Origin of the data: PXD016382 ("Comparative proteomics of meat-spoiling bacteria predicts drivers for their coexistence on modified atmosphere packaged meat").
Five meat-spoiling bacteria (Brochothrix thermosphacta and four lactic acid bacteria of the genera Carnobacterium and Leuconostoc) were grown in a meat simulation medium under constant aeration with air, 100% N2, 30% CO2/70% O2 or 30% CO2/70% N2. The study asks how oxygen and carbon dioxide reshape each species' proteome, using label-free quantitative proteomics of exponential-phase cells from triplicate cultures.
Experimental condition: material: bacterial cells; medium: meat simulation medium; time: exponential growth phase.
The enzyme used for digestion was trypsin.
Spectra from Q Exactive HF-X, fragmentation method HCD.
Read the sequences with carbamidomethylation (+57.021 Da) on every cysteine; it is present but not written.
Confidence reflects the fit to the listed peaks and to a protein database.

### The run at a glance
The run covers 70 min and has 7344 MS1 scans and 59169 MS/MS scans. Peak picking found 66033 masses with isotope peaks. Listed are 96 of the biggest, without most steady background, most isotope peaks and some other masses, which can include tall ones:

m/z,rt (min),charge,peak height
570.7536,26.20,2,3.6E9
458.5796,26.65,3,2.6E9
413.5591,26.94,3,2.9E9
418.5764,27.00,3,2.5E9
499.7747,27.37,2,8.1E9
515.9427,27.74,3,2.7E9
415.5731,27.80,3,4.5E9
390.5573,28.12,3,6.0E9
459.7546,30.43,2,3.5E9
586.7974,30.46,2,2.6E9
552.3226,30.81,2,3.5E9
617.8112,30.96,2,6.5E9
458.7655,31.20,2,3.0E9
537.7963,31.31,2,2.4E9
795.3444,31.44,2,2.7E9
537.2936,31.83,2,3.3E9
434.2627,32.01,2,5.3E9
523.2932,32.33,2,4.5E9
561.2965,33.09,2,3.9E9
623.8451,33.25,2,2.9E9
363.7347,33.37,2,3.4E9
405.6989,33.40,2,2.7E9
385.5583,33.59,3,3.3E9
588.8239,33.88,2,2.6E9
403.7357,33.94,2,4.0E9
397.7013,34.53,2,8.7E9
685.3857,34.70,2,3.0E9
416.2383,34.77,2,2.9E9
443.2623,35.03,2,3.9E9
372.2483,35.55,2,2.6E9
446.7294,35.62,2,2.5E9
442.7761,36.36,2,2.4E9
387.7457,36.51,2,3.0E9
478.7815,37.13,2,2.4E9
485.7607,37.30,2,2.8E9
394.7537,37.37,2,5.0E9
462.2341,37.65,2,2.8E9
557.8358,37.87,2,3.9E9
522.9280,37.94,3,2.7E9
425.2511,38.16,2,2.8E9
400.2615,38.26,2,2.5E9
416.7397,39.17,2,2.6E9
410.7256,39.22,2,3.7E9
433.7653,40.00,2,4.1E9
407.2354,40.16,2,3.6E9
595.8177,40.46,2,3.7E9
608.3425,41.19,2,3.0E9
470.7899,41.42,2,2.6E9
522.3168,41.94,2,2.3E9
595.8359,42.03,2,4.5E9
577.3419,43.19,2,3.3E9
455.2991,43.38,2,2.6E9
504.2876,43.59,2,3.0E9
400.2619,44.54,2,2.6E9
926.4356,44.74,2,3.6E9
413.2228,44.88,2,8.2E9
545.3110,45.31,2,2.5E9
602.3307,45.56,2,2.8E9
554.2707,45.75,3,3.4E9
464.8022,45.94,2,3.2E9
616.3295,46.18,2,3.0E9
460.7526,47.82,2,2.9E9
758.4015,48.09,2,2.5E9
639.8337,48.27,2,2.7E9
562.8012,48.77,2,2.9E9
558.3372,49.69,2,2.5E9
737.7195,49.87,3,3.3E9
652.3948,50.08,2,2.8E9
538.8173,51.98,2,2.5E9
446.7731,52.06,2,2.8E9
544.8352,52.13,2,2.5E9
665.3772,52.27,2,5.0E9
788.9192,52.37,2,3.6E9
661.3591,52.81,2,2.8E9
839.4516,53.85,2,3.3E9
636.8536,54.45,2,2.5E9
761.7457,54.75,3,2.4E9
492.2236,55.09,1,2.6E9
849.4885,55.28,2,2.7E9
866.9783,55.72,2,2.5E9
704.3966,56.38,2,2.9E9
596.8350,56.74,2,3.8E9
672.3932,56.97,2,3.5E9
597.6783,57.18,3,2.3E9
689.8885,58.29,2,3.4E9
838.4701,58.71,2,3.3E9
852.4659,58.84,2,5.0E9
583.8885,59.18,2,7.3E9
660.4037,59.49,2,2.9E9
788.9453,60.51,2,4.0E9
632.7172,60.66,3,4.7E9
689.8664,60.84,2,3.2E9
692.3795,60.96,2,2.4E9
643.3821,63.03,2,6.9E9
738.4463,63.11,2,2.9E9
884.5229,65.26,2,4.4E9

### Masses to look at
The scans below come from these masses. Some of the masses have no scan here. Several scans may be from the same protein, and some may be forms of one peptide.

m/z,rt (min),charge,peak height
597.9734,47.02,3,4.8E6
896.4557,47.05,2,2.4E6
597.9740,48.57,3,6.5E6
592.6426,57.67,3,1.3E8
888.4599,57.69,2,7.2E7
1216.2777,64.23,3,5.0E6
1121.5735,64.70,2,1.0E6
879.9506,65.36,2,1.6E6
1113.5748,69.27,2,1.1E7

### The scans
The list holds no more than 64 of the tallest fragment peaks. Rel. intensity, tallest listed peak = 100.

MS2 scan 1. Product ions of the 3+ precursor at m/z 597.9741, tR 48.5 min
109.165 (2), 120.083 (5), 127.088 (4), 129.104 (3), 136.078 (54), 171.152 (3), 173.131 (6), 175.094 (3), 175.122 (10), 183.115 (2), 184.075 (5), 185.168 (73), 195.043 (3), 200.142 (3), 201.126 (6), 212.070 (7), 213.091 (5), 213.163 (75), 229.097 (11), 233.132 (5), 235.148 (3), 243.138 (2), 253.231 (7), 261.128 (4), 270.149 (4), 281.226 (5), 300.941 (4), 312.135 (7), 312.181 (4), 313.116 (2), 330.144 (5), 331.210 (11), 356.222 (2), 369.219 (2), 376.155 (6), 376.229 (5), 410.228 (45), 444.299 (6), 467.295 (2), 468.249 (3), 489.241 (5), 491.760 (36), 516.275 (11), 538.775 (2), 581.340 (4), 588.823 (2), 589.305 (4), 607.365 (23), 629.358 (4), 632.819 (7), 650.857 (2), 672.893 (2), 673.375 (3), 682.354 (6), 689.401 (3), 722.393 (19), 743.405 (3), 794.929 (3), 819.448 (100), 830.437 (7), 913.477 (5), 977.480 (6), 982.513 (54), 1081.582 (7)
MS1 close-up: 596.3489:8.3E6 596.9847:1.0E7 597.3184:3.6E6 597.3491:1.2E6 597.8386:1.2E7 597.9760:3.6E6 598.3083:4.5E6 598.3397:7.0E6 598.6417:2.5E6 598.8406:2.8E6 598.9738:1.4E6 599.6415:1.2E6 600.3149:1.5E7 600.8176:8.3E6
Call: NNTVVSTVM[+15.9949]SNLGFHR
Probability: 90%
Source protein: Phosphoglucosamine mutase (glmM, A0A1D2JTH2)
Marked peaks:
| m/z | ion |
|---|---|
| 229.097 | b2 |
| 516.275 | y4 |
| 175.122 | y1 |
| 212.070 | b2-NH3 |
| 830.437 | y7 |
| 632.819 | y11++ |
| 312.135 | b3-H2O |
| 682.354 | y12++ |
| 977.480 | y8 |
| 489.241 | y8++ |
| 913.477 | y8-CH4SO |
| 120.083 | immonium F |
| 330.144 | b3 |
| 589.305 | y10++ |
| 312.181 | y2 |
| 629.358 | y5 |
| 743.405 | y6 |
| 538.775 | y9++ |
| 313.116 | b3-NH3 |
Likely co-fragmented peptide: IVYPDYIGVR, 2+, precursor 597.84. Ions: b2 213.163, b3 376.229, y4 444.299, y5 607.365, y6 722.393, y7 819.448, y8 982.513, y9 1081.582

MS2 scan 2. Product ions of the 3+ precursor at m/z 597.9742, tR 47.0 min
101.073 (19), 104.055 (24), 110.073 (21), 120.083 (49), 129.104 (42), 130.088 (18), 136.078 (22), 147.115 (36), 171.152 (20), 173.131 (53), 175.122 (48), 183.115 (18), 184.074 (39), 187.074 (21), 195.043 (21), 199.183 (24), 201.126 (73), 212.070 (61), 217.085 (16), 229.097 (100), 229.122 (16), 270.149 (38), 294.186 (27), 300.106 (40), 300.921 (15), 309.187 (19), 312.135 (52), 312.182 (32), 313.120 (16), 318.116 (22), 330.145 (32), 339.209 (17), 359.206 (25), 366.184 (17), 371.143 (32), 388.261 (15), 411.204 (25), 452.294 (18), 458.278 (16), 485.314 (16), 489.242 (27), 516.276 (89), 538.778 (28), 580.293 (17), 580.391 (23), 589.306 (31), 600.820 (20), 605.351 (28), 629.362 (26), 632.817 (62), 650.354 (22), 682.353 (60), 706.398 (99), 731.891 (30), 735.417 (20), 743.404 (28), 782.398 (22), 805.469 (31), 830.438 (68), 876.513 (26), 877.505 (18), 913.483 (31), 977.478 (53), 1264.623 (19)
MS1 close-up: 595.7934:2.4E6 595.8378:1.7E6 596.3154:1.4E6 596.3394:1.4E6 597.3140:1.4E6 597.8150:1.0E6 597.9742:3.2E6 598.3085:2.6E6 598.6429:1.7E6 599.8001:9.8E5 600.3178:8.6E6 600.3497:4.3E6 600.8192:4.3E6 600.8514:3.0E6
Same precursor as scan 1, but 2 min earlier. Shared peaks include scan 1's y6, y7, y8, y8++, y9++, y10++, y11++ and y12++.
Call: NNTVVSTVM[+15.9949]SNLGFHR
Probability: 99%
Source protein: Phosphoglucosamine mutase (glmM, A0A1D2JTH2)
Marked peaks:
| m/z | ion |
|---|---|
| 229.097 | b2 |
| 516.276 | y4 |
| 201.126 | int TV |
| 830.438 | y7 |
| 632.817 | y11++ |
| 212.070 | b2-NH3 |
| 682.353 | y12++ |
| 173.131 | int TV-CO |
| 977.478 | y8 |
| 312.135 | b3-H2O |
| 120.083 | immonium F |
| 175.122 | y1 |
| 312.182 | y2 |
| 330.145 | b3 |
| 913.483 | y8-CH4SO |
| 589.306 | y10++ |
| 731.891 | y13++ |
| 538.778 | y9++ |
| 743.404 | y6 |
| 489.242 | y8++ |
| 629.362 | y5 |
| 411.204 | b4-H2O |
| 104.055 | immonium M |
| 650.354 | y12-CH4SO++ |
| 110.073 | immonium H |
| 600.820 | y11-CH4SO++ |
| 1264.623 | y11 |
| 183.115 | int TV-H2O |
| 580.293 | y10-H2O++ |
| 313.120 | b3-NH3 |
Likely co-fragmented peptide: EGMAVTFVSPR, 2+, precursor 597.31. Ions: b2 187.074, b3 318.116, y3 359.206, y4 458.278, y5 605.351, y6 706.398, y7 805.469

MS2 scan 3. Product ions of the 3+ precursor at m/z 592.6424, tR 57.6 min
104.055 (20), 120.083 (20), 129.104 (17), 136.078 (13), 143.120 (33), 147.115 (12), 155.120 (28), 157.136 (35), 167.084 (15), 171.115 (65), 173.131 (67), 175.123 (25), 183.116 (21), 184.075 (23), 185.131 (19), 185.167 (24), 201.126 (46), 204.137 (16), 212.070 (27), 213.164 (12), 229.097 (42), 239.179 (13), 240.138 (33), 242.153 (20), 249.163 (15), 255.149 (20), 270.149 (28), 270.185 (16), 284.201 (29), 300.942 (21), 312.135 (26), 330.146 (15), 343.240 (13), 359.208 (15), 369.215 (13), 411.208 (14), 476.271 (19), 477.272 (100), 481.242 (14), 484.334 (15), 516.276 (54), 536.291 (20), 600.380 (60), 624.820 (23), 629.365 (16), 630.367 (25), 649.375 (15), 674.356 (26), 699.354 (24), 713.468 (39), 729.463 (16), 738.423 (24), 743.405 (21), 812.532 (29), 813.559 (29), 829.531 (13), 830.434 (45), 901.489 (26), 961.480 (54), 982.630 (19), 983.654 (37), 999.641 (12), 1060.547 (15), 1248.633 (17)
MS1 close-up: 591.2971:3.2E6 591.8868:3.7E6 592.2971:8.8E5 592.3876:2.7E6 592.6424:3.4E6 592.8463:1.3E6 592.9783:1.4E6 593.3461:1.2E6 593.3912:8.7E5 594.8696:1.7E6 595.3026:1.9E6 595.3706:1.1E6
Against scan 1, this peptide measures about 16.00 Da lighter. The peaks in common include scan 1's b2, b3, y1, y4, y5, y6 and y7. Shifted by that mass, divided by the ion's charge: scan 1's y8 to 961.480, y8++ to 481.242, y11++ to 624.820, y12++ to 674.356.
Call: NNTVVSTVMSNLGFHR
Probability: 99%
Source protein: Phosphoglucosamine mutase (glmM, A0A1D2JTH2)
Marked peaks:
| m/z | ion |
|---|---|
| 516.276 | y4 |
| 961.480 | y8 |
| 830.434 | y7 |
| 229.097 | b2 |
| 212.070 | b2-NH3 |
| 674.356 | y12++ |
| 312.135 | b3-H2O |
| 175.123 | y1 |
| 624.820 | y11++ |
| 743.405 | y6 |
| 120.083 | immonium F |
| 104.055 | immonium M |
| 1248.633 | y11 |
| 629.365 | y5 |
| 330.146 | b3 |
| 1060.547 | y9 |
| 481.242 | y8++ |
| 411.208 | b4-H2O |

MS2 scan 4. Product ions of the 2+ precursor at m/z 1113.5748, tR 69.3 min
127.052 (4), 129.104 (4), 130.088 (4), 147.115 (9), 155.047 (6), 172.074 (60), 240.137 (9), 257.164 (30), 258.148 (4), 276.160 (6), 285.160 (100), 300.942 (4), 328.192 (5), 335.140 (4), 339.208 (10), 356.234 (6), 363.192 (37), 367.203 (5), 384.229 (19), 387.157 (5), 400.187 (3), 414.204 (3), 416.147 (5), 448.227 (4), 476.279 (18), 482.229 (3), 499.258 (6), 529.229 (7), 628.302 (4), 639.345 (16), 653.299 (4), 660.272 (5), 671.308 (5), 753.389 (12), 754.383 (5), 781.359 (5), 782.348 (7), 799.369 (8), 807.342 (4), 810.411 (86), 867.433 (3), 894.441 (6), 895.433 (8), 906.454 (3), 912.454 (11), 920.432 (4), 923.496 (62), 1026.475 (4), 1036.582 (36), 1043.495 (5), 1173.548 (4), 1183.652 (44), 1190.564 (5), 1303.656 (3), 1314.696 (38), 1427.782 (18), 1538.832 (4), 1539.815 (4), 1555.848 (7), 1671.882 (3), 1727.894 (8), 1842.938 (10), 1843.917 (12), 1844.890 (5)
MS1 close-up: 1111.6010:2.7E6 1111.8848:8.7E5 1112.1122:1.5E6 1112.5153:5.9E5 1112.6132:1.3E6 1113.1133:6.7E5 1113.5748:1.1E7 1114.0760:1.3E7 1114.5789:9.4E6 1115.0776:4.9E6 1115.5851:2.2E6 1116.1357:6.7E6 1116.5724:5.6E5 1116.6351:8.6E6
Call: GNIVDGDQLMFIIGNYLSEK
Probability: 99%
Source protein: Phosphoglucosamine mutase (glmM, A0A1D2JTH2)
Marked peaks:
| m/z | ion |
|---|---|
| 285.160 | b3 |
| 810.411 | y7 |
| 923.496 | y8 |
| 172.074 | b2 |
| 1183.652 | y10 |
| 1314.696 | y11 |
| 363.192 | y3 |
| 1036.582 | y9 |
| 257.164 | a3 |
| 384.229 | b4 |
| 1427.782 | y12 |
| 476.279 | y4 |
| 639.345 | y5 |
| 753.389 | y6 |
| 912.454 | b9 |
| 147.115 | y1 |
| 1727.894 | y15 |
| 895.433 | b9-NH3 |
| 799.369 | b8 |
| 1555.848 | y13 |
| 782.348 | b8-NH3 |
| 276.160 | y2 |
| 356.234 | a4 |
| 155.047 | b2-NH3 |
| 499.258 | b5 |
| 894.441 | b9-H2O |
| 1190.564 | b11 |
| 328.192 | int IVD |
| 416.147 | int DGDQ |
| 367.203 | b4-NH3 |
| 1043.495 | b10 |
| 781.359 | b8-H2O |
| 387.157 | int VDGD |
| 671.308 | b7 |
| 653.299 | b7-H2O |
| 448.227 | int IGNY |
| 1026.475 | b10-NH3 |
| 129.104 | y1-H2O |
| 258.148 | y2-H2O |
| 1173.548 | b11-NH3 |
| 335.140 | int GNY |
| 130.088 | y1-NH3 |
| 1303.656 | b12 |
| 414.204 | int GDQL |
| 482.229 | b5-NH3 |

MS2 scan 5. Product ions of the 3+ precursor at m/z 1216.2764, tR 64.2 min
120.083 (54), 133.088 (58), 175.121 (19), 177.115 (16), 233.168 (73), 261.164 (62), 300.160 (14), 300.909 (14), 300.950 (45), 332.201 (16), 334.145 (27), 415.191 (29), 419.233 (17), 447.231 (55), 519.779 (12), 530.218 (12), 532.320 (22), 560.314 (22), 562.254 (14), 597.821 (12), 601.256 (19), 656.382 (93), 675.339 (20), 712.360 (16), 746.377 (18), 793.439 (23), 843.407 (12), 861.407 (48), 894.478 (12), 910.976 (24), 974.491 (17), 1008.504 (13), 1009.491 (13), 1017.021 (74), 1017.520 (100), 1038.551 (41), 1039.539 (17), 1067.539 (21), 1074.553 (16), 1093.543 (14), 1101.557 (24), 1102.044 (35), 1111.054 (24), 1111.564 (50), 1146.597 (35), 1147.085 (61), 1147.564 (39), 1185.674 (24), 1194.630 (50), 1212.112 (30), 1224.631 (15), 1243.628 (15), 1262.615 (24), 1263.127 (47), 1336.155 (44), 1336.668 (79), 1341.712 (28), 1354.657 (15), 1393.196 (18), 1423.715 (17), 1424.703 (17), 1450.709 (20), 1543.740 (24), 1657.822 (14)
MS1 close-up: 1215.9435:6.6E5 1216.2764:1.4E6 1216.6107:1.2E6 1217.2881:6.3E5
Call: LFADLDADIFTMASTPDGLNINDGVGSTHPEALAR at M+2
Probability: 99%
Source protein: Phosphoglucosamine mutase (glmM, A0A1D2JTH2)
Marked peaks:
| m/z | ion |
|---|---|
| 1017.520 | y20++ isotope |
| 656.382 | y6 |
| 1336.668 | y26++ isotope |
| 1017.021 | y20++ |
| 233.168 | a2 |
| 261.164 | b2 |
| 447.231 | b4 |
| 120.083 | immonium F |
| 1111.564 | y22++ isotope |
| 1194.630 | y12 |
| 861.407 | b8 |
| 1263.127 | y25++ isotope |
| 1336.155 | y26++ |
| 1038.551 | y10 |
| 1102.044 | y22-H2O++ |
| 1146.597 | y23++ |
| 1212.112 | y24++ |
| 334.145 | int FAD |
| 1262.615 | y25++ |
| 1543.740 | b30++ |
| 1111.054 | y22++ |
| 910.976 | y18++ |
| 793.439 | y7 |
| 560.314 | b5 |
| 532.320 | a5 |
| 1067.539 | y21++ |
| 675.339 | b6 |
| 175.121 | y1 |
| 746.377 | b7 |
| 419.233 | a4 |
| 974.491 | b9 |
| 1423.715 | y14 |
| 1424.703 | b13 |
| 712.360 | y14++ |
| 332.201 | b3 |
| 300.160 | int ADL |
| 1008.504 | y20-NH3++ |
| 843.407 | b8-H2O |
| 519.779 | y10++ |
| 894.478 | y8 |
| 597.821 | y12++ |

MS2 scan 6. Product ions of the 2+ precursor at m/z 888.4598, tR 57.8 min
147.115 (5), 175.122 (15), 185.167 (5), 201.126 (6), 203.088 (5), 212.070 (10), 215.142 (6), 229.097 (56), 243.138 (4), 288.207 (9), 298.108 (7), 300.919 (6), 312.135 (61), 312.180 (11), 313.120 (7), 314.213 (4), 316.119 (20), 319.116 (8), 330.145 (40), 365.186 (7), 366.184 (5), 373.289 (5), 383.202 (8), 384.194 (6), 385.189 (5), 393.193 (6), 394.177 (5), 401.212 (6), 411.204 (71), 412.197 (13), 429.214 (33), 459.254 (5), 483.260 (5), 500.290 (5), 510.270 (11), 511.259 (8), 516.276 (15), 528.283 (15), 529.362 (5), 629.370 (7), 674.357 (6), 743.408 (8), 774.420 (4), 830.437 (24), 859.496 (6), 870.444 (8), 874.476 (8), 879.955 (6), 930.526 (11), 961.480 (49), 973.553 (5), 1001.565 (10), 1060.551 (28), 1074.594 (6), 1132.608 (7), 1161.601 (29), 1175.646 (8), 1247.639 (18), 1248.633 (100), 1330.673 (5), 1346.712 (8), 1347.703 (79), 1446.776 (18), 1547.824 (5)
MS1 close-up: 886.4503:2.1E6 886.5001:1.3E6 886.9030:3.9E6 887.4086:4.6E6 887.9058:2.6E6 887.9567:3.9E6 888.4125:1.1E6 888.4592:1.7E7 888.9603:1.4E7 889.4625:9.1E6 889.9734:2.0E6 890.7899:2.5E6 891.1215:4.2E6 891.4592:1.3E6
The same neutral mass as scan 3, at another charge and at about the same time. Shared peaks include scan 3's y1, y4, y6, y7, y8, y9, y11 and y12++.
Call: NNTVVSTVMSNLGFHR
Probability: 99%
Source protein: Phosphoglucosamine mutase (glmM, A0A1D2JTH2)
Marked peaks:
| m/z | ion |
|---|---|
| 1248.633 | y11 |
| 1347.703 | y12 |
| 411.204 | b4-H2O |
| 312.135 | b3-H2O |
| 229.097 | b2 |
| 961.480 | y8 |
| 330.145 | b3 |
| 429.214 | b4 |
| 1161.601 | y10 |
| 1060.551 | y9 |
| 830.437 | y7 |
| 1446.776 | y13 |
| 175.122 | y1 |
| 516.276 | y4 |
| 528.283 | b5 |
| 510.270 | b5-H2O |
| 312.180 | y2 |
| 212.070 | b2-NH3 |
| 511.259 | b5-NH3 |
| 743.408 | y6 |
| 313.120 | b3-NH3 |
| 201.126 | int TV |
| 879.955 | p-NH3++ |
| 674.357 | y12++ |
| 1330.673 | y12-NH3 |
| 500.290 | a5 |
| 459.254 | y3 |
| 1547.824 | y14 |
| 774.420 | y14++ |
Likely co-fragmented peptide: EGELVDMAAEEDIIIK, 2+, precursor 887.96. Ions: y1 147.115, b3 316.119, y3 373.289, y7 859.496, y8 930.526, y9 1001.565, y10 1132.608, y11 1247.639, y12 1346.712

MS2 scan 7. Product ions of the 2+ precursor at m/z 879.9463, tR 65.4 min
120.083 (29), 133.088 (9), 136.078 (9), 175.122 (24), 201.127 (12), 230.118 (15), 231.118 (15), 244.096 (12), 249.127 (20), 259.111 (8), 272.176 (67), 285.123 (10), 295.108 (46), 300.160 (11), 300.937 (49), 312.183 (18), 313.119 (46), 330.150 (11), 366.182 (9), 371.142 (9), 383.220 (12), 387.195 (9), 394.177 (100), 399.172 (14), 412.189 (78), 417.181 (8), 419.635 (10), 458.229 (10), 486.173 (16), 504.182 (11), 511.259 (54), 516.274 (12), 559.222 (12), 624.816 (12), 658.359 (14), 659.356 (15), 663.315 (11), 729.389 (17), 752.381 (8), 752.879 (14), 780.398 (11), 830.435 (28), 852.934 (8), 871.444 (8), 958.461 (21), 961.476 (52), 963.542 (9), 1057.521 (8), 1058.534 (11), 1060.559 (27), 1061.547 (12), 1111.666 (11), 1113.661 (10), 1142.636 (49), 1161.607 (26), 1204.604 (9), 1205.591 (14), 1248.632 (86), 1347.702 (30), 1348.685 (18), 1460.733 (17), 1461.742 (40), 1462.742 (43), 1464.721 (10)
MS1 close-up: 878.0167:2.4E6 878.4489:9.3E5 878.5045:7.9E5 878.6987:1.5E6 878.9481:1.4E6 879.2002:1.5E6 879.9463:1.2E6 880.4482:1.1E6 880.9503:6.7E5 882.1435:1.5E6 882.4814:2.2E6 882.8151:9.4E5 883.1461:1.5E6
Call: N[-17.0265]NTVVSTVMSNLGFHR
Probability: 35%
Lower-ranked matches: NN[-17.0265]TVVSTVMSNLGFHR - 35%
Source protein: Phosphoglucosamine mutase (glmM, A0A1D2JTH2), if the peptide is right
Marked peaks, assuming the first:
| m/z | ion |
|---|---|
| 394.177 | b4-H2O |
| 1248.632 | y11 |
| 412.189 | b4 |
| 511.259 | b5 |
| 961.476 | y8 |
| 313.119 | b3 |
| 295.108 | b3-H2O |
| 1347.702 | y12 |
| 120.083 | immonium F |
| 830.435 | y7 |
| 1060.559 | y9 |
| 1161.607 | y10 |
| 175.122 | y1 |
| 312.183 | y2 |
| 231.118 | int VM |
| 516.274 | y4 |
| 201.127 | int TV |
| 624.816 | y11++ |
| 780.398 | b8-H2O |
| 285.123 | a3 |
| 871.444 | p-NH3++ |

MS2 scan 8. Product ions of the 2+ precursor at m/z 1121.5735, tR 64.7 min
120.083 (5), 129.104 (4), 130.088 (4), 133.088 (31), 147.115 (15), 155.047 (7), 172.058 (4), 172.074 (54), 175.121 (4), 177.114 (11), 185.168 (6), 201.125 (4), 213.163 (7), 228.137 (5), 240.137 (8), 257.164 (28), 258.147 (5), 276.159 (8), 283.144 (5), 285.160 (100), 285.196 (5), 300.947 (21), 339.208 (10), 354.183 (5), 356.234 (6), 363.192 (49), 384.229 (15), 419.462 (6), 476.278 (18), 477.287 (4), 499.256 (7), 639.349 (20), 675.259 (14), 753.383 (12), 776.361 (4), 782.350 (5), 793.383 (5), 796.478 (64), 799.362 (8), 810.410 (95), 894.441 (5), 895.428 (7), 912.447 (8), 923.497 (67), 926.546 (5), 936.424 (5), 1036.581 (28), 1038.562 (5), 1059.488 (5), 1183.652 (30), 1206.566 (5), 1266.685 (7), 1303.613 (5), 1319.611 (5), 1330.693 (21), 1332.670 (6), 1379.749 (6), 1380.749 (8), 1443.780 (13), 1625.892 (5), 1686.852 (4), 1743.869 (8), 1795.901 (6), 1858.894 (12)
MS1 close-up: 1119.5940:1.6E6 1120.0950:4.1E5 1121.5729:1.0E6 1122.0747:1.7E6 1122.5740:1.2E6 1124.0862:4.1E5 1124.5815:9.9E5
Compared with scan 4, the neutral mass is about 16.00 Da heavier. Recurring here: scan 4's y3, y4, y5, y6, y7, y8, y9 and y10. Moved by the same mass: scan 4's b10 to 1059.488, b11 to 1206.566, y11 to 1330.693, y12 to 1443.780, y15 to 1743.869.
Call: GNIVDGDQLM[+15.9949]FIIGNYLSEK
Probability: 99%
Source protein: Phosphoglucosamine mutase (glmM, A0A1D2JTH2)
Marked peaks:
| m/z | ion |
|---|---|
| 285.160 | b3 |
| 810.410 | y7 |
| 923.497 | y8 |
| 172.074 | b2 |
| 363.192 | y3 |
| 1183.652 | y10 |
| 257.164 | a3 |
| 1036.581 | y9 |
| 1330.693 | y11 |
| 639.349 | y5 |
| 476.278 | y4 |
| 147.115 | y1 |
| 384.229 | b4 |
| 1443.780 | y12 |
| 753.383 | y6 |
| 1858.894 | y16 |
| 1743.869 | y15 |
| 276.159 | y2 |
| 799.362 | b8 |
| 912.447 | b9 |
| 1266.685 | y11-CH4SO |
| 895.428 | b9-NH3 |
| 213.163 | int IV |
| 499.256 | b5 |
| 155.047 | b2-NH3 |
| 356.234 | a4 |
| 185.168 | int IV-CO |
| 782.350 | b8-NH3 |
| 258.147 | y2-H2O |
| 1059.488 | b10 |
| 120.083 | immonium F |
| 228.137 | int NI |
| 1206.566 | b11 |
| 894.441 | b9-H2O |
| 793.383 | y7-NH3 |
| 201.125 | int LS |
| 129.104 | y1-H2O |
| 1686.852 | y14 |
| 130.088 | y1-NH3 |

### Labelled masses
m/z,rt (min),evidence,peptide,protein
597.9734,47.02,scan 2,NNTVVSTVM[+15.9949]SNLGFHR,glmM
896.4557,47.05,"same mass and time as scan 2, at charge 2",NNTVVSTVM[+15.9949]SNLGFHR,glmM
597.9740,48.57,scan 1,NNTVVSTVM[+15.9949]SNLGFHR,glmM
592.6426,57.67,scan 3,NNTVVSTVMSNLGFHR,glmM
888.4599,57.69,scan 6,NNTVVSTVMSNLGFHR,glmM
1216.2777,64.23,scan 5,LFADLDADIFTMASTPDGLNINDGVGSTHPEALAR at M+2,glmM
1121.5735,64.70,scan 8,GNIVDGDQLM[+15.9949]FIIGNYLSEK,glmM
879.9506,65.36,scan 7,N[-17.0265]NTVVSTVMSNLGFHR (only a guess),"glmM, if the peptide is right"
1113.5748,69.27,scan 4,GNIVDGDQLMFIIGNYLSEK,glmM

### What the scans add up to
- Scans 1, 2, 3, 4, 5, 6 and 8: 3 peptides of Phosphoglucosamine mutase (glmM, A0A1D2JTH2). These scans cover residues 194-228, 255-274 and 279-294 of its 449 residues. Scan 7 may belong here too.